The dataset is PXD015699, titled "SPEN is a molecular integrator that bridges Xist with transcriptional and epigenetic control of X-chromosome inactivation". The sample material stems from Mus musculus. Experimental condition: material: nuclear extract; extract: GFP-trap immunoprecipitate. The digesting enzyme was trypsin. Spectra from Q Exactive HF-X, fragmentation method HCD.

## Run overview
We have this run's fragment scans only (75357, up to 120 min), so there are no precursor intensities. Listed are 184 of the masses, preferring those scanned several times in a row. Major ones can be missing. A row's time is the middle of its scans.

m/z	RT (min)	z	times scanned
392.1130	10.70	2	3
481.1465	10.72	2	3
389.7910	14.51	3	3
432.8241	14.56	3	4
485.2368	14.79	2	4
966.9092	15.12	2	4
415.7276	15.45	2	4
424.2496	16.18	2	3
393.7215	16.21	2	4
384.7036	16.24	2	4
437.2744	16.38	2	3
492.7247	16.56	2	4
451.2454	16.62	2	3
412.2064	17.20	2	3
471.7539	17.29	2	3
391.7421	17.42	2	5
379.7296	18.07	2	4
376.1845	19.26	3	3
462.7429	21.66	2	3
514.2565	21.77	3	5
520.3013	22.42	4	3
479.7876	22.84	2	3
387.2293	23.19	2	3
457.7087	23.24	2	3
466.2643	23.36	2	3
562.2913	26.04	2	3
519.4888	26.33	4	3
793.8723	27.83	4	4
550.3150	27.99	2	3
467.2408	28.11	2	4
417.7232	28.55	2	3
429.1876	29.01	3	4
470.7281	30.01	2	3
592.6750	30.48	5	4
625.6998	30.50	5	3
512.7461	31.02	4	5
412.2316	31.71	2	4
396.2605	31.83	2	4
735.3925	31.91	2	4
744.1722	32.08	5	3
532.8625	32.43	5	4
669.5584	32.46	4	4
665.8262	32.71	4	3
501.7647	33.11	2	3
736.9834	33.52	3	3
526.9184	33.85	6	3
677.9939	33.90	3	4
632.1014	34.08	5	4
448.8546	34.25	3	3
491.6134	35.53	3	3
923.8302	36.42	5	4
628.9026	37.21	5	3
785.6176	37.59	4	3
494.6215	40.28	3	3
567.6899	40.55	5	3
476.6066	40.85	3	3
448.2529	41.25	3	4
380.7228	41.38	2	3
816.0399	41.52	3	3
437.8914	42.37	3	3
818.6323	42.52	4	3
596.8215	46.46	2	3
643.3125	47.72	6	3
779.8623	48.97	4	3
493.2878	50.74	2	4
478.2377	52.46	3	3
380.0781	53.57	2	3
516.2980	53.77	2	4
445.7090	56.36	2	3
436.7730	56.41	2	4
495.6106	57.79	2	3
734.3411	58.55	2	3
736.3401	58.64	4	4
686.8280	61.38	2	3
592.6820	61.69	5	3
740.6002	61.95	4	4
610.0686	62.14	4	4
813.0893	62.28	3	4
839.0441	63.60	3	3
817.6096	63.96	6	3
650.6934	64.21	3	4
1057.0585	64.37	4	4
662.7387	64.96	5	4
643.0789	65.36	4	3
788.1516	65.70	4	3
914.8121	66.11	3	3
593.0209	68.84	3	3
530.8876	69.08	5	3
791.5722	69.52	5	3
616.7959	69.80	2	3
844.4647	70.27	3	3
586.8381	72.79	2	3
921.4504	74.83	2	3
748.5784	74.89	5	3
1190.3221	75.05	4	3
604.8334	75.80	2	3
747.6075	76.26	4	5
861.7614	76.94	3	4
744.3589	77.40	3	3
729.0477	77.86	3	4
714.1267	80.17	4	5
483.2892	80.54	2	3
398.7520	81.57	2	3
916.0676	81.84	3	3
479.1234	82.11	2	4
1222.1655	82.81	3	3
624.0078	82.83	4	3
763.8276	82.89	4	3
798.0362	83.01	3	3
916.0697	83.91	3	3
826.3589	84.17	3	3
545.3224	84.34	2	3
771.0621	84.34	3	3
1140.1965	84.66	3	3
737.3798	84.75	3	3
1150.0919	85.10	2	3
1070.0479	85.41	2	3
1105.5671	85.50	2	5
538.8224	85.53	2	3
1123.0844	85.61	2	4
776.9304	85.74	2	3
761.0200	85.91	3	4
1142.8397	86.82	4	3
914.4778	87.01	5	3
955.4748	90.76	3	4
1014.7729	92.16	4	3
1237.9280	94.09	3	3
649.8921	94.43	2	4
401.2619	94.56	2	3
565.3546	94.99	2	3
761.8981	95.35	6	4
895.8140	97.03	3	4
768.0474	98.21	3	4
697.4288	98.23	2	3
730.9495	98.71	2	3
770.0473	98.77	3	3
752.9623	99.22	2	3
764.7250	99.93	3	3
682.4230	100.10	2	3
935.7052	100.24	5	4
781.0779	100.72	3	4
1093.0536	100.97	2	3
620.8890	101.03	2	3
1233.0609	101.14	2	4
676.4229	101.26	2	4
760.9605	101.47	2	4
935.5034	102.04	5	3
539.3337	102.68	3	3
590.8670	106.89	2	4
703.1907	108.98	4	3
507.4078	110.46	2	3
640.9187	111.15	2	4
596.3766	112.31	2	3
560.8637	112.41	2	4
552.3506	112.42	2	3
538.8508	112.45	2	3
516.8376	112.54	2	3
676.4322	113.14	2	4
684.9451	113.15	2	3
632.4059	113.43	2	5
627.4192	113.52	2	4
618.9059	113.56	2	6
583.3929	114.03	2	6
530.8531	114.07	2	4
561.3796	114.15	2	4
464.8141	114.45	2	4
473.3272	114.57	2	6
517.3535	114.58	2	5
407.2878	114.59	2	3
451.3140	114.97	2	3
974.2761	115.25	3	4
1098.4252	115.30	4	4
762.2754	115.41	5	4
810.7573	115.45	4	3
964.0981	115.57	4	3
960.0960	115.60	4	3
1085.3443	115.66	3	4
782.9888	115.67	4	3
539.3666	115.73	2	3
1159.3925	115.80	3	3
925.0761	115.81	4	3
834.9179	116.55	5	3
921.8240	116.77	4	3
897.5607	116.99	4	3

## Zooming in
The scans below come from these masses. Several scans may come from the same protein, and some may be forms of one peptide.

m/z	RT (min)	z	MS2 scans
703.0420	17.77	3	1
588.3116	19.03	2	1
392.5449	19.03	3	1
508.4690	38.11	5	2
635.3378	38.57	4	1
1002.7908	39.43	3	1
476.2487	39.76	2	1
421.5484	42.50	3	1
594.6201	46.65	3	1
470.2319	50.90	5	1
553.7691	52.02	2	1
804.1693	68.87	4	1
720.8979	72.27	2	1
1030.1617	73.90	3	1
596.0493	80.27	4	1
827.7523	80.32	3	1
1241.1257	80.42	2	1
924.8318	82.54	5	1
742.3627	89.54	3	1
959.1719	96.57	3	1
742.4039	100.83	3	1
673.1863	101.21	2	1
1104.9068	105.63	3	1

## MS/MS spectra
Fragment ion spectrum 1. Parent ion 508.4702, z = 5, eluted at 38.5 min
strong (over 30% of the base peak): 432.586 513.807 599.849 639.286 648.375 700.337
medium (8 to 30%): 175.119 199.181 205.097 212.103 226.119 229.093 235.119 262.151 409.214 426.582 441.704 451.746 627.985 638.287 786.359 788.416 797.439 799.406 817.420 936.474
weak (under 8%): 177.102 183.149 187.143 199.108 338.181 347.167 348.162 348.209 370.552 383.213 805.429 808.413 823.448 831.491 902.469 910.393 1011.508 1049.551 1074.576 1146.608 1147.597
Peak assignments: 175.119 (y1), 383.213 (y3), 700.337 (y6), 799.406 (y7), 936.474 (y8), 1146.608 (y10), 823.448 (y15^2+), 1074.576 (y19^2+), 1049.551 (b10)
ID: GVPHLYPEGVSKQPLHVSTEAHR
Match confidence: highly likely
Protein: Protein TANC1 (Tanc1, Q0VGY8)

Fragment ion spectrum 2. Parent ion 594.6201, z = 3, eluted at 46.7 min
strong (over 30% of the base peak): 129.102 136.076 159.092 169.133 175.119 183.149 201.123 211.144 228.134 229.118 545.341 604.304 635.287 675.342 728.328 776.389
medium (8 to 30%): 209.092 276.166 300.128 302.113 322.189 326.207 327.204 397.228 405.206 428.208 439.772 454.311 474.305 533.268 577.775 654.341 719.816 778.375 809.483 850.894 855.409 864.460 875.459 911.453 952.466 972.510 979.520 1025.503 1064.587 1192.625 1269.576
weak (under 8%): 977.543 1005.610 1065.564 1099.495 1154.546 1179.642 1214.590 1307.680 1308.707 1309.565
Peak assignments: 911.453 (y8), 1025.503 (y9), 1154.546 (y10), 577.775 (y10^2+), 1269.576 (y11), 635.287 (y11^2+), 728.328 (y12^2+), 228.134 (b3), 327.204 (b4), 129.102 (y1-18), 719.816 (y12-17^2+), 136.076 (immonium Y), 159.092 (immonium W)
ID: GGLVWDENSSDGRYVK
Match confidence: highly likely
Protein: Dual specificity protein kinase CLK3 (Clk3, O35492)
Likely also present: VPLEKEIPVTAAQETR/3 at m/z 594.33, with 175.119 (y1), 276.166 (y2), 405.206 (y3), 533.268 (y4), 604.304 (y5), 675.342 (y6), 776.389 (y7), 875.459 (y8), 972.510 (y9)

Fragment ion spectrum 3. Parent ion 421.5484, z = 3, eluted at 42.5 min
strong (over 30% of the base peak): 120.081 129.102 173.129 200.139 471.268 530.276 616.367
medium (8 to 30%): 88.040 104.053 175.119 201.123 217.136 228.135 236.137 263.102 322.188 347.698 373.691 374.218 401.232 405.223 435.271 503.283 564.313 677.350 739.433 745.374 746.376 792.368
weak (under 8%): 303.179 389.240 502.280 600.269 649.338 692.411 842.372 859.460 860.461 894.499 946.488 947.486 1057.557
Peak assignments: 175.119 (y1), 303.179 (y2), 374.218 (y3), 471.268 (y4), 236.137 (y4^2+), 401.232 (b3), 201.123 (b3^2+), 530.276 (b4), 677.350 (b5), 792.368 (b6), 502.280 (a4), 88.040 (immonium D), 104.053 (immonium M), 120.081 (immonium F)
ID: RMLEFDPAQR
Match confidence: almost certain
Protein: Dual specificity protein kinase CLK3 (Clk3, O35492)

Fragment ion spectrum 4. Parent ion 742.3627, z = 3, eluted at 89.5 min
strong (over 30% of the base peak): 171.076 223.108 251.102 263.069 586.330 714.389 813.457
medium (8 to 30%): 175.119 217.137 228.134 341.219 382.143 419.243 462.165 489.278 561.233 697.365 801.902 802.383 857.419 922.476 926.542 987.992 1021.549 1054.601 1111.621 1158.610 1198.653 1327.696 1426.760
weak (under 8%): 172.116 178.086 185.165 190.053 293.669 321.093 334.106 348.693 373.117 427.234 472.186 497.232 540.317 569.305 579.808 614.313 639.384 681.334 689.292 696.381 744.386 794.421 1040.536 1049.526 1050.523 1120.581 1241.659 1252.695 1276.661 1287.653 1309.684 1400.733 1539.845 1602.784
Peak assignments: 175.119 (y1), 419.243 (y3), 681.334 (y5), 794.421 (y6), 922.476 (y7), 1021.549 (y8), 1158.610 (y9), 579.808 (y9^2+), 1287.653 (y10), 1400.733 (y11), 744.386 (y12^2+), 1602.784 (y13), 801.902 (y13^2+), 987.992 (y16^2+), 251.102 (b2), 382.143 (b3), 857.419 (y14-17^2+), 223.108 (a2), 341.219 (VQL internal)
ID: SYMLQDSLEHVQLFDLMR
Match confidence: almost certain
Protein: Dual specificity protein kinase CLK3 (Clk3, O35492)

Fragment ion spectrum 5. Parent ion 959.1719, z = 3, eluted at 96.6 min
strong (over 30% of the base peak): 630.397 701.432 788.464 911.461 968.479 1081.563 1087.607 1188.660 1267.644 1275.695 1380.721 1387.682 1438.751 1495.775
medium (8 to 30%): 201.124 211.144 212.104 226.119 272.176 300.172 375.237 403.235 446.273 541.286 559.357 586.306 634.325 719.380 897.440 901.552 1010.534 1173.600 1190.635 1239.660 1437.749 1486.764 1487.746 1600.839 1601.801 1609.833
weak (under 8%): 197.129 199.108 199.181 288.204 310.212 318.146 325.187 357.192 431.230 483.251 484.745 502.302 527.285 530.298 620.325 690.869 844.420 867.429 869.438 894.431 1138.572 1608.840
Peak assignments: 288.204 (y2), 375.237 (y3), 446.273 (y4), 559.357 (y5), 630.397 (y6), 701.432 (y7), 788.464 (y8), 901.552 (y9), 1087.607 (y11), 1188.660 (y12), 1275.695 (y13), 1438.751 (y14), 1495.775 (y15), 897.440 (b9), 968.479 (b10), 484.745 (b10^2+), 1081.563 (b11), 541.286 (b11^2+), 1267.644 (b12), 634.325 (b12^2+), 1380.721 (b13), 690.869 (b13^2+), 1437.749 (b14), 719.380 (b14^2+), 844.420 (b16^2+), 201.124 (LS internal), 272.176 (LW-28 internal), 300.172 (LW internal), 357.192 (WIG internal)
ID: TGVSSSHLQALWIGYSTEGLSAALASLR
Match confidence: almost certain
Protein: Protein TANC1 (Tanc1, Q0VGY8)

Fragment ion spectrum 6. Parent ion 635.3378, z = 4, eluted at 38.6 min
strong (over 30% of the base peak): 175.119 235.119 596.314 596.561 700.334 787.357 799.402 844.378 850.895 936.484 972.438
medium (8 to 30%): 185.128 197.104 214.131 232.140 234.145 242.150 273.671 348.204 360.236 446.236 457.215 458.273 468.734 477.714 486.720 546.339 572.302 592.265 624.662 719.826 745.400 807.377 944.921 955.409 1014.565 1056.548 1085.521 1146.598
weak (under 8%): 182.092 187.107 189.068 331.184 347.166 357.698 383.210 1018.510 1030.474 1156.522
Same neutral mass as scan 1, in a different charge state and at about the same time. The peaks in common include scan 1's y1, y3, y6, y7 and y10.
Peak assignments: 175.119 (y1), 383.210 (y3), 700.334 (y6), 799.402 (y7), 468.734 (y8^2+), 1146.598 (y10), 936.484 (y17^2+), 624.662 (y17^3+), 596.314 (y21^4+), 745.400 (b14^2+), 348.204 (PHL internal), 596.561 (y21^4+ 13C)
ID: GVPHLYPEGVSKQPLHVSTEAHR
Match confidence: highly likely
Protein: Protein TANC1 (Tanc1, Q0VGY8)

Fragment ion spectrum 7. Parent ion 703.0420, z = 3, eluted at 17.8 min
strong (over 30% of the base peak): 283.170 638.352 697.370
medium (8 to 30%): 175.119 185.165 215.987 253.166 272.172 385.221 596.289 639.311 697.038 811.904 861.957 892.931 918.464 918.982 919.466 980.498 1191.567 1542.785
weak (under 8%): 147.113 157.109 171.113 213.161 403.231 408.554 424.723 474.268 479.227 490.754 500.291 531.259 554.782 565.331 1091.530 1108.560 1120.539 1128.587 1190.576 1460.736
Peak assignments: 175.119 (y1), 272.172 (y2), 565.331 (y4), 283.170 (y4^2+), 980.498 (y9), 490.754 (y9^2+), 1108.560 (y10), 554.782 (y10^2+), 861.957 (y16^2+), 919.466 (y17^2+), 385.221 (b3), 500.291 (b9^2+), 1542.785 (b15), 918.464 (b17^2+), 157.109 (y1-18), 424.723 (y7-18^2+), 1091.530 (y10-17), 253.166 (b2-17), 697.038 (precursor-18^3+), 697.370 (precursor-17^3+)
ID: IRDKGTTQVQGGTAEHRPR
Match confidence: highly likely
Protein: Protein TANC1 (Tanc1, Q0VGY8)

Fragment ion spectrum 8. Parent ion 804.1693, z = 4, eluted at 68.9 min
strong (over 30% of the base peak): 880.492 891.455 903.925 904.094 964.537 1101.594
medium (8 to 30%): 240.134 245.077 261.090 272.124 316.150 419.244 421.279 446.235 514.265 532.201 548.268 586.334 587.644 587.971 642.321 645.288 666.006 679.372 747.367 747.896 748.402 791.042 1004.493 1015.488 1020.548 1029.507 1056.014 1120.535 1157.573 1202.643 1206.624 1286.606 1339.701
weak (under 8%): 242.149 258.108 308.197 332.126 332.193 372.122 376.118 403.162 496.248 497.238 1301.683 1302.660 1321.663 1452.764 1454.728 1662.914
Peak assignments: 332.193 (y3), 548.268 (y5), 891.455 (y8), 446.235 (y8^2+), 1101.594 (y10), 1202.643 (y11), 1339.701 (y12), 1662.914 (y15), 880.492 (y16^2+), 964.537 (y18^2+), 272.124 (b3), 403.162 (b4), 532.201 (b5), 645.288 (b6), 1029.507 (b9), 1157.573 (b10), 1286.606 (b11), 1020.548 (y19-17^2+), 242.149 (LQ internal), 258.108 (QE internal), 261.090 (EM internal), 308.197 (PPL internal), 316.150 (VSE internal), 332.126 (AEM internal), 421.279 (PPLL internal), 514.265 (KQQE internal)
ID: AAEMELQKQQEPAPPLLHTPLPFVSENAK
Match confidence: almost certain
Protein: Homeobox protein TGIF2 (Tgif2, Q8C0Y1)

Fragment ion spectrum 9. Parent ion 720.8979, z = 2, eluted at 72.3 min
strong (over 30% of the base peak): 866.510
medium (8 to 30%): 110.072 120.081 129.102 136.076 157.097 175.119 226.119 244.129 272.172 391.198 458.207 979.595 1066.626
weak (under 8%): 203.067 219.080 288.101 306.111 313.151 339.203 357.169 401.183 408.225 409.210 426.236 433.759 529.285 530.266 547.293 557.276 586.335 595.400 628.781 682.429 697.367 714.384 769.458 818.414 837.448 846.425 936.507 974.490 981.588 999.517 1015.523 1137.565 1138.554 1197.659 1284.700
Peak assignments: 175.119 (y1), 272.172 (y2), 682.429 (y6), 769.458 (y7), 866.510 (y8), 433.759 (y8^2+), 979.595 (y9), 1066.626 (y10), 1197.659 (y11), 1284.700 (y12), 157.097 (b2), 244.129 (b3), 226.119 (b3-18), 557.276 (b6-18), 129.102 (a2), 219.080 (SM internal), 288.101 (SMS-18 internal), 306.111 (SMS internal)
ID: GVSMSLPSSPLLPR
Match confidence: almost certain
Protein: Protein TANC1 (Tanc1, Q0VGY8)

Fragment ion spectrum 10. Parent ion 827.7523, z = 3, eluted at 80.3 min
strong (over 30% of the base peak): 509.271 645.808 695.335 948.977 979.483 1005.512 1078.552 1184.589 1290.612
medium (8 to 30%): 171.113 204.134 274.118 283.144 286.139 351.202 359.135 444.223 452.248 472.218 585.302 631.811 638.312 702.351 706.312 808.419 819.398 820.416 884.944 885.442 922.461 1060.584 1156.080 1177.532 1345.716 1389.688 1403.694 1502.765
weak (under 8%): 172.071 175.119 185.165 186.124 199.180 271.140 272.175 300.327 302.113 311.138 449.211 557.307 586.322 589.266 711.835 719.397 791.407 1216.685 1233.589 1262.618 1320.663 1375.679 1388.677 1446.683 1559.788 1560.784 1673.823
Peak assignments: 204.134 (y2), 351.202 (y3), 452.248 (y4), 509.271 (y5), 638.312 (y6), 695.335 (y7), 808.419 (y8), 922.461 (y9), 979.483 (y10), 1078.552 (y11), 884.944 (y16^2+), 948.977 (y17^2+), 1005.512 (y18^2+), 1156.080 (y20^2+), 1184.589 (y21^2+), 171.113 (b2), 286.139 (b3), 472.218 (b4), 585.302 (b5), 1290.612 (b10), 645.808 (b10^2+), 1403.694 (b11), 702.351 (b11^2+), 1502.765 (b12), 1559.788 (b13), 1673.823 (b14), 186.124 (y2-18), 885.442 (b15-17^2+), 444.223 (a4), 557.307 (a5), 1262.618 (a10), 172.071 (GN internal), 271.140 (VGN internal), 274.118 (DW-28 internal), 302.113 (DW internal), 359.135 (GDW internal), 449.211 (ERY internal), 1560.784 (b13 13C)
ID: IGDWLQERYEIVGNLGEGTFGK
Match confidence: almost certain
Protein: Dual specificity protein kinase CLK3 (Clk3, O35492)

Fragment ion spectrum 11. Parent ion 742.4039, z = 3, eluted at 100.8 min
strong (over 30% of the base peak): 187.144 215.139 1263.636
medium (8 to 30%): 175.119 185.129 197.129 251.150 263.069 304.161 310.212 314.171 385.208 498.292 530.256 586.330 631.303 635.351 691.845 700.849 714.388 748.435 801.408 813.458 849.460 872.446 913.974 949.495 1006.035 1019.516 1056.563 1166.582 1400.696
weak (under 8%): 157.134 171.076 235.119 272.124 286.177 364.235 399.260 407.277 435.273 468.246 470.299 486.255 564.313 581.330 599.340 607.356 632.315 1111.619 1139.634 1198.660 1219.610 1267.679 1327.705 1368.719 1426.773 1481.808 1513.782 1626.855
Peak assignments: 175.119 (y1), 304.161 (y2), 530.256 (y4), 631.303 (y5), 801.408 (y7), 872.446 (y8), 1019.516 (y9), 1166.582 (y10), 1263.636 (y11), 632.315 (y11^2+), 1400.696 (y12), 700.849 (y12^2+), 1513.782 (y13), 1626.855 (y14), 849.460 (y15^2+), 913.974 (y16^2+), 949.495 (y17^2+), 1006.035 (y18^2+), 1056.563 (y19^2+), 215.139 (b2), 399.260 (b4), 599.340 (b6), 1481.808 (b14), 691.845 (y12-18^2+), 197.129 (b2-18), 310.212 (b3-18), 581.330 (b6-18), 187.144 (a2), 157.134 (LA-28 internal), 185.129 (LA internal), 235.119 (HP internal), 251.150 (LH internal), 272.124 (AEA internal), 286.177 (TLA internal), 314.171 (LAE internal), 364.235 (LLH internal), 385.208 (LAEA internal), 435.273 (ALLH internal)
ID: ITLAEALLHPFFAGLTPEER
Match confidence: almost certain
Protein: Dual specificity protein kinase CLK3 (Clk3, O35492)

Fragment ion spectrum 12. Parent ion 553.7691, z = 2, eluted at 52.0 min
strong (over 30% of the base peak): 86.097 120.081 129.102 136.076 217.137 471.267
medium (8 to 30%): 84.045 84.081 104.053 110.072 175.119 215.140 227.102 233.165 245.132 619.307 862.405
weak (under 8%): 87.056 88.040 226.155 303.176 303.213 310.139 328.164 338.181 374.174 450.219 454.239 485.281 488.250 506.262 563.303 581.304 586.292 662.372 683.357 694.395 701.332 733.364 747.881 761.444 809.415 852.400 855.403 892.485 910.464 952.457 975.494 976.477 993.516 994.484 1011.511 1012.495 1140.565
Compared with scan 3, this peptide measures about 156.10 Da lighter. Recurring here: scan 3's y1, y2 and y4. Shifted by that mass: scan 3's b3 to 245.132 (b2 here), b4 to 374.174 (b3 here).
Peak assignments: 175.119 (y1), 303.176 (y2), 471.267 (y4), 586.292 (y5), 733.364 (y6), 862.405 (y7), 975.494 (y8), 488.250 (y8^2+), 245.132 (b2), 374.174 (b3), 454.239 (y4-17), 217.137 (a2), 84.045 (immonium E-18), 86.097 (immonium L/I), 88.040 (immonium D), 104.053 (immonium M), 120.081 (immonium F)
ID: MLEFDPAQR
Match confidence: almost certain
Protein: Dual specificity protein kinase CLK3 (Clk3, O35492)
Likely also present: LTMVVLSSEK/2 at m/z 553.81, with 215.140 (b2), 450.219 (y4), 563.303 (y5), 662.372 (y6), 761.444 (y7), 892.485 (y8)

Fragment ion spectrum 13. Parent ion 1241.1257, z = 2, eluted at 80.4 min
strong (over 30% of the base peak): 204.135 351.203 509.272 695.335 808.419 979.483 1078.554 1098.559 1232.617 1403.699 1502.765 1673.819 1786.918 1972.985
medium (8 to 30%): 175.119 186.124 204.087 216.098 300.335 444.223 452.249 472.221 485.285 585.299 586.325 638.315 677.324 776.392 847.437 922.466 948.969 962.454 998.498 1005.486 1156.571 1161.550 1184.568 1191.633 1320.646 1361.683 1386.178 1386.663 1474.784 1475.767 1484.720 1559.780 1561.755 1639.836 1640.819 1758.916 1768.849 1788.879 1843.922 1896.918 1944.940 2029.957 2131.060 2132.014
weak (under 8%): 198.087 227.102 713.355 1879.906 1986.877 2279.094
Same neutral mass as scan 10, at another charge and at about the same time. The peaks in common include scan 10's y6, y7, y8, y9, y10, y11, y17^2+ and y21^2+.
Peak assignments: 204.135 (y2), 351.203 (y3), 452.249 (y4), 509.272 (y5), 638.315 (y6), 695.335 (y7), 808.419 (y8), 922.466 (y9), 979.483 (y10), 1078.554 (y11), 1191.633 (y12), 1639.836 (y15), 1896.918 (y17), 948.969 (y17^2+), 1098.559 (y19^2+), 1184.568 (y21^2+), 472.221 (b4), 585.299 (b5), 713.355 (b6), 998.498 (b8), 1161.550 (b9), 1403.699 (b11), 1502.765 (b12), 1559.780 (b13), 1673.819 (b14), 1786.918 (b15), 1843.922 (b16), 1972.985 (b17), 2029.957 (b18), 2131.060 (b19), 186.124 (y2-18), 677.324 (y7-18), 962.454 (y10-17), 1879.906 (y17-17), 1386.663 (b11-17), 444.223 (a4), 1758.916 (a15), 1232.617 (precursor-17^2+)
ID: IGDWLQERYEIVGNLGEGTFGK
Match confidence: almost certain
Protein: Dual specificity protein kinase CLK3 (Clk3, O35492)

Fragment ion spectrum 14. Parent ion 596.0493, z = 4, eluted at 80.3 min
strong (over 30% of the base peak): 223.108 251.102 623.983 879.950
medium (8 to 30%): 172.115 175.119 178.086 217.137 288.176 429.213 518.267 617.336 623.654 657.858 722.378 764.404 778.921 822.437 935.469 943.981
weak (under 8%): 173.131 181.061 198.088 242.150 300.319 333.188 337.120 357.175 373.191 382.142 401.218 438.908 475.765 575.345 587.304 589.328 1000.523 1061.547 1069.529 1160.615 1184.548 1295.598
Against scan 4, the neutral mass is about 156.10 Da heavier. The peaks in common include scan 4's b2, b3 and y1. Shifted by that mass, divided by the ion's charge: scan 4's y3 to 575.345 (y4 here), y9^2+ to 657.858 (y10^2+ here), y12^2+ to 822.437 (y13^2+ here), y13^2+ to 879.950 (y14^2+ here).
Peak assignments: 175.119 (y1), 575.345 (y4), 288.176 (y4^2+), 475.765 (y7^2+), 589.328 (y9^2+), 657.858 (y10^2+), 438.908 (y10^3+), 722.378 (y11^2+), 778.921 (y12^2+), 822.437 (y13^2+), 879.950 (y14^2+), 943.981 (y15^2+), 1000.523 (y16^2+), 251.102 (b2), 382.142 (b3), 1061.547 (y8-17), 1160.615 (y9-17), 935.469 (y15-17^2+), 223.108 (a2), 242.150 (LQ internal), 357.175 (LQD internal), 373.191 (MLQ internal)
ID: SYMLQDSLEHVQLFDLMRR
Match confidence: almost certain
Protein: Dual specificity protein kinase CLK3 (Clk3, O35492)

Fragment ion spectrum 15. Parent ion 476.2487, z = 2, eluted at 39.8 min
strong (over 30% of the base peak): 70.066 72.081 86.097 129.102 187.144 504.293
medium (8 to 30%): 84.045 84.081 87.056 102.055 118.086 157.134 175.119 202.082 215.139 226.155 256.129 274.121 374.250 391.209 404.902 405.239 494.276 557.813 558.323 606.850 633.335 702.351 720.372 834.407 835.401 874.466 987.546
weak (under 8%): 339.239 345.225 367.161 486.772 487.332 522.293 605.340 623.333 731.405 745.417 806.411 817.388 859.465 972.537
Peak assignments: 118.086 (y1), 391.209 (b3), 504.293 (b4), 633.335 (b5), 720.372 (b6), 834.407 (b7), 702.351 (b6-18), 817.388 (b7-17), 605.340 (a5), 806.411 (a7), 72.081 (immonium V), 84.045 (immonium E-18), 86.097 (immonium L/I), 87.056 (immonium N), 102.055 (immonium E)
ID: RSFIESNV
Match confidence: almost certain
Protein: Protein TANC1 (Tanc1, Q0VGY8)
Likely also present: TLPKLEEELKAR/3 at m/z 476.28, with 175.119 (y1), 215.139 (b2), 374.250 (y3), 487.332 (y4), 745.417 (y6), 874.466 (y7), 987.546 (y8)

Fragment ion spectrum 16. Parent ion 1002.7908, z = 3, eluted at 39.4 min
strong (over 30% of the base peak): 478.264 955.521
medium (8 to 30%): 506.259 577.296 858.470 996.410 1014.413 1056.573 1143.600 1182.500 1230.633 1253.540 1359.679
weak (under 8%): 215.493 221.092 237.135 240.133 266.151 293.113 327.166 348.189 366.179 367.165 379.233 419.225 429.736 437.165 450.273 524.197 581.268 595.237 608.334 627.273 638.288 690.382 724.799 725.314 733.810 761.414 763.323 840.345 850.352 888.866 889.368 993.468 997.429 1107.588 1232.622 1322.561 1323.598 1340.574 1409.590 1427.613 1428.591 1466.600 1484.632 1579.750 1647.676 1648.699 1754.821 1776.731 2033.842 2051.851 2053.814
Peak assignments: 348.189 (y3), 419.225 (y4), 506.259 (y5), 577.296 (y6), 690.382 (y7), 761.414 (y8), 858.470 (y9), 429.736 (y9^2+), 955.521 (y10), 478.264 (y10^2+), 1056.573 (y11), 1143.600 (y12), 1230.633 (y13), 1359.679 (y14), 1579.750 (y16), 237.135 (b2), 366.179 (b3), 581.268 (b5), 638.288 (b6), 725.314 (b7), 840.345 (b8), 1014.413 (b10), 1182.500 (b12), 1253.540 (b13), 627.273 (b13^2+), 1340.574 (b14), 1427.613 (b15), 1484.632 (b16), 1647.676 (b17), 1776.731 (b18), 888.866 (b18^2+), 2051.851 (b21), 996.410 (b10-18), 1322.561 (b14-18), 1409.590 (b15-18), 1466.600 (b16-18), 733.810 (b16-18^2+), 2033.842 (b21-18), 221.092 (GY internal), 240.133 (PAA internal), 266.151 (PPA internal), 293.113 (YE internal), 327.166 (SPAA internal), 379.233 (PPAI internal), 437.165 (SGYE internal), 450.273 (PPAIA internal), 889.368 (b18^2+ 13C)
ID: VHESQGSDSSPAASSGYESSTPPAIASANSK
Match confidence: almost certain
Protein: Zinc finger protein ZIC 3 (Zic3, Q62521)

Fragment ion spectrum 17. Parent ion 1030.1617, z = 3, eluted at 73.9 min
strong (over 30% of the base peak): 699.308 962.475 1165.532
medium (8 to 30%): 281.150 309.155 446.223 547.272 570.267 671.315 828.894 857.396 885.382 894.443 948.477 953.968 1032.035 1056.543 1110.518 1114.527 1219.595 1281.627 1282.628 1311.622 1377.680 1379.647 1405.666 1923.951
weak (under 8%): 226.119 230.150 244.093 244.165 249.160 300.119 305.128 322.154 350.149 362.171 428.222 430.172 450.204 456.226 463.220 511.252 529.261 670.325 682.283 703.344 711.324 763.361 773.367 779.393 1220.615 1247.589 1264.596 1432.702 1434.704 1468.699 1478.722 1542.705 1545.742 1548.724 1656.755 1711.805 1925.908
Peak assignments: 281.150 (y2), 857.396 (y6), 1165.532 (y9), 1432.702 (y12), 446.223 (b4), 547.272 (b5), 1405.666 (b14), 703.344 (b14^2+), 828.894 (b16^2+), 1923.951 (b19), 962.475 (b19^2+), 1311.622 (b25^2+), 1377.680 (y25-17^2+), 1478.722 (y27-17^2+), 300.119 (b3-18), 529.261 (b5-18), 763.361 (b15-17^2+), 953.968 (b19-17^2+), 230.150 (TK internal), 244.093 (NE internal), 309.155 (PPN internal), 322.154 (WY-28 internal), 350.149 (WY internal), 430.172 (NEW internal), 456.226 (PPNF internal), 570.267 (PPNFN internal), 699.308 (PPNFNE internal)
ID: DTTKTPSAVQTSTSHNPGLPPNFNEWYV
Match confidence: highly likely
Protein: Zinc finger protein ZIC 3 (Zic3, Q62521)

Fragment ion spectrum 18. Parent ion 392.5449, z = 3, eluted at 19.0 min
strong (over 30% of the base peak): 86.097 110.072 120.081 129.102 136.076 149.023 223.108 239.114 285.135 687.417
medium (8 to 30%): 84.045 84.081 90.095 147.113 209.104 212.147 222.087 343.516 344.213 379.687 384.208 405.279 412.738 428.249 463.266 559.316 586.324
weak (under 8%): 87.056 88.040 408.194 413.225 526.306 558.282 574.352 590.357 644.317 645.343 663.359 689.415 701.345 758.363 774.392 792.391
Peak assignments: 147.113 (y1), 590.357 (y5), 687.417 (y6), 344.213 (y6^2+), 412.738 (y7^2+), 463.266 (y8^2+), 129.102 (y1-18), 223.108 (a2), 239.114 (TH internal), 84.081 (immonium K-17), 86.097 (immonium L/I), 110.072 (immonium H), 136.076 (immonium Y)
ID: SYTHPSSLRK
Match confidence: almost certain
Protein: Zinc finger protein ZIC 3 (Zic3, Q62521) (or a close relative)

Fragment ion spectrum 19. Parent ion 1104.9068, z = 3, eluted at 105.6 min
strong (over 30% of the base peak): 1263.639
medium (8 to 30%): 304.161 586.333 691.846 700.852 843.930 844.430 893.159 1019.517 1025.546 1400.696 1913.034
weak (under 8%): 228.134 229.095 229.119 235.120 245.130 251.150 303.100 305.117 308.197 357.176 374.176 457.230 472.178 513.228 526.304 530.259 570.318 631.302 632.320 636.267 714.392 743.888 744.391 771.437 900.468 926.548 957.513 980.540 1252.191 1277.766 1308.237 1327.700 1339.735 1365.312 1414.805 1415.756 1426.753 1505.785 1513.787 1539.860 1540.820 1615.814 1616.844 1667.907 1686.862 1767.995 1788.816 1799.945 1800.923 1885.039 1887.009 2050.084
Against scan 11, the neutral mass is about 1087.51 Da heavier. The peaks in common include that scan's y4, y5, y9, y11, y11^2+, y12, y12^2+ and y13. Shifted by that mass: that scan's b6 to 1686.862 (b15 here).
Peak assignments: 304.161 (y2), 530.259 (y4), 631.302 (y5), 744.391 (y6), 1019.517 (y9), 1263.639 (y11), 632.320 (y11^2+), 1400.696 (y12), 700.852 (y12^2+), 1513.787 (y13), 245.130 (b2), 374.176 (b3), 636.267 (b5), 1415.756 (b12), 743.888 (b13^2+), 1615.814 (b14), 1686.862 (b15), 843.930 (b15^2+), 1799.945 (b16), 900.468 (b16^2+), 1913.034 (b17), 2050.084 (b18), 1025.546 (b18^2+), 513.228 (y4-17), 691.846 (y12-18^2+), 1885.039 (a17), 235.120 (HP internal), 251.150 (LH internal), 844.430 (b15^2+ 13C)
ID: MLEFDPAQRITLAEALLHPFFAGLTPEER
Match confidence: almost certain
Protein: Dual specificity protein kinase CLK3 (Clk3, O35492)

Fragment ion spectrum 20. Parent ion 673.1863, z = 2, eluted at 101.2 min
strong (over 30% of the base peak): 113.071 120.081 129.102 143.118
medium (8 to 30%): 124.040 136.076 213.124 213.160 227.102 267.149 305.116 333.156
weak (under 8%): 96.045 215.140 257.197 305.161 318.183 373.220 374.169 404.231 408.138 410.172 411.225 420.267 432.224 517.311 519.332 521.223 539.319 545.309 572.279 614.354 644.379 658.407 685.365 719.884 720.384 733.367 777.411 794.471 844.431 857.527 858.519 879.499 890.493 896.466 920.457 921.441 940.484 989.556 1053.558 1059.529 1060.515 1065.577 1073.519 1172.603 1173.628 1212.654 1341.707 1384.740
Peak assignments: none
ID: unidentified

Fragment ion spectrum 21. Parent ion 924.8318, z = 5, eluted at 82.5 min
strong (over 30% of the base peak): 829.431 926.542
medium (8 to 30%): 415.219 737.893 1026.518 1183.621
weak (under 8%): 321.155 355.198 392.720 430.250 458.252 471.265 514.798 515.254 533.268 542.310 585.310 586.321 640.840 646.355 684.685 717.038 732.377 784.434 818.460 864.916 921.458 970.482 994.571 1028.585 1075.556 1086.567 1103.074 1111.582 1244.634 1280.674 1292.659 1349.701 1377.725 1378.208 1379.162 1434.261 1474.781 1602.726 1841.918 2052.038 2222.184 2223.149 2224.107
Peak assignments: none
ID: none found
Several fragments fit a peptide of similar m/z: AVPIPPHPIYIPPSMMEHTLPPPPSGLPFNAQPR/4 at m/z 924.74, with 471.265 (y4), 585.310 (y5), 732.377 (y6), 829.431 (y7), 1086.567 (y10), 1183.621 (y11), 1280.674 (y12), 1377.725 (y13), 1474.781 (y14)

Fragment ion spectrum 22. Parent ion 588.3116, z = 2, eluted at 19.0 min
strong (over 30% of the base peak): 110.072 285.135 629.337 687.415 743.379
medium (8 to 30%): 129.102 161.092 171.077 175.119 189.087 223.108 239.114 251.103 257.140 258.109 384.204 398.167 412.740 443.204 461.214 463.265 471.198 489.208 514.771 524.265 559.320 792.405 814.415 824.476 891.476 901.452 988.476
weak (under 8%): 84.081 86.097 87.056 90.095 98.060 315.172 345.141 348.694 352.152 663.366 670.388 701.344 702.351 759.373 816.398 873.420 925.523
Same neutral mass as scan 18, in a different charge state and at about the same time. Shared peaks include scan 18's y6, y7^2+ and y8^2+.
Peak assignments: 687.415 (y6), 824.476 (y7), 412.740 (y7^2+), 925.523 (y8), 463.265 (y8^2+), 251.103 (b2), 352.152 (b3), 489.208 (b4), 873.420 (b8), 129.102 (y1-18), 670.388 (y6-17), 471.198 (b4-18), 223.108 (a2), 461.214 (a4), 84.081 (immonium K-17), 86.097 (immonium L/I), 110.072 (immonium H)
ID: SYTHPSSLRK
Match confidence: highly likely
Protein: Zinc finger protein ZIC 3 (Zic3, Q62521) (or a close relative)
Likely also present: STSSANPGNSVR/2 at m/z 588.78, with 175.119 (y1), 189.087 (b2), 629.337 (y6), 743.379 (y7), 814.415 (y8), 901.452 (y9), 988.476 (y10)

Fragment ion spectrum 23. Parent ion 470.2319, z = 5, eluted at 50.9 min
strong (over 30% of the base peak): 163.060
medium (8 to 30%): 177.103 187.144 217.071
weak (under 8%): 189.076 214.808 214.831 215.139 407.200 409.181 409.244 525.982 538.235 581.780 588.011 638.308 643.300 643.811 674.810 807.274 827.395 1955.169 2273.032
Peak assignments: 407.200 (y3), 538.235 (y4), 643.811 (y10^2+), 827.395 (y13^2+), 177.103 (a2)
ID: GFTLFQTHENREHLVMMEK
Match confidence: about even
Protein: Dual specificity protein kinase CLK3 (Clk3, O35492), if the peptide is right

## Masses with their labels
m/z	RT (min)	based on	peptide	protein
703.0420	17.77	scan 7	IRDKGTTQVQGGTAEHRPR	Tanc1
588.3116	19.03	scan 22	SYTHPSSLRK	Zic3 (or a close relative)
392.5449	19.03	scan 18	SYTHPSSLRK	Zic3 (or a close relative)
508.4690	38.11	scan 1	GVPHLYPEGVSKQPLHVSTEAHR	Tanc1
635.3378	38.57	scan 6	GVPHLYPEGVSKQPLHVSTEAHR	Tanc1
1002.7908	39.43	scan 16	VHESQGSDSSPAASSGYESSTPPAIASANSK	Zic3
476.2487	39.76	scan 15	RSFIESNV	Tanc1
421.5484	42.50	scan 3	RMLEFDPAQR	Clk3
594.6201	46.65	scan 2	GGLVWDENSSDGRYVK	Clk3
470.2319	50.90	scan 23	GFTLFQTHENREHLVMMEK (uncertain)	Clk3, if the peptide is right
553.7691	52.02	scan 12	MLEFDPAQR	Clk3
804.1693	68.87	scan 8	AAEMELQKQQEPAPPLLHTPLPFVSENAK	Tgif2
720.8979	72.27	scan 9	GVSMSLPSSPLLPR	Tanc1
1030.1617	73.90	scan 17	DTTKTPSAVQTSTSHNPGLPPNFNEWYV	Zic3
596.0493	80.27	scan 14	SYMLQDSLEHVQLFDLMRR	Clk3
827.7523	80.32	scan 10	IGDWLQERYEIVGNLGEGTFGK	Clk3
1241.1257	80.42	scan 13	IGDWLQERYEIVGNLGEGTFGK	Clk3
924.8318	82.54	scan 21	not assigned	-
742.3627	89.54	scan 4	SYMLQDSLEHVQLFDLMR	Clk3
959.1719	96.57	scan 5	TGVSSSHLQALWIGYSTEGLSAALASLR	Tanc1
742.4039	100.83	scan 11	ITLAEALLHPFFAGLTPEER	Clk3
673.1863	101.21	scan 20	not assigned	-
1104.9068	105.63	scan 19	MLEFDPAQRITLAEALLHPFFAGLTPEER	Clk3

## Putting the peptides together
- Scans 1, 5, 6, 7, 9 and 15: 5 peptides of Protein TANC1 (Tanc1, Q0VGY8). These scans cover residues 56-69, 876-903, 1698-1716, 1817-1839 and 1849-1856 of its 1856 residues.
- Scans 2, 3, 4, 10, 11, 12, 13, 14 and 19: 8 peptides of Dual specificity protein kinase CLK3 (Clk3, O35492). These scans cover residues 148-169, 410-425 and 433-480 of its 490 residues. Scan 23 may belong here too.
- Scans 16, 17, 18 and 22: 3 peptides of Zinc finger protein ZIC 3 (Zic3, Q62521). These scans cover residues 395-404 and 408-466 of its 466 residues. 1 of the peptides could also come from a close relative.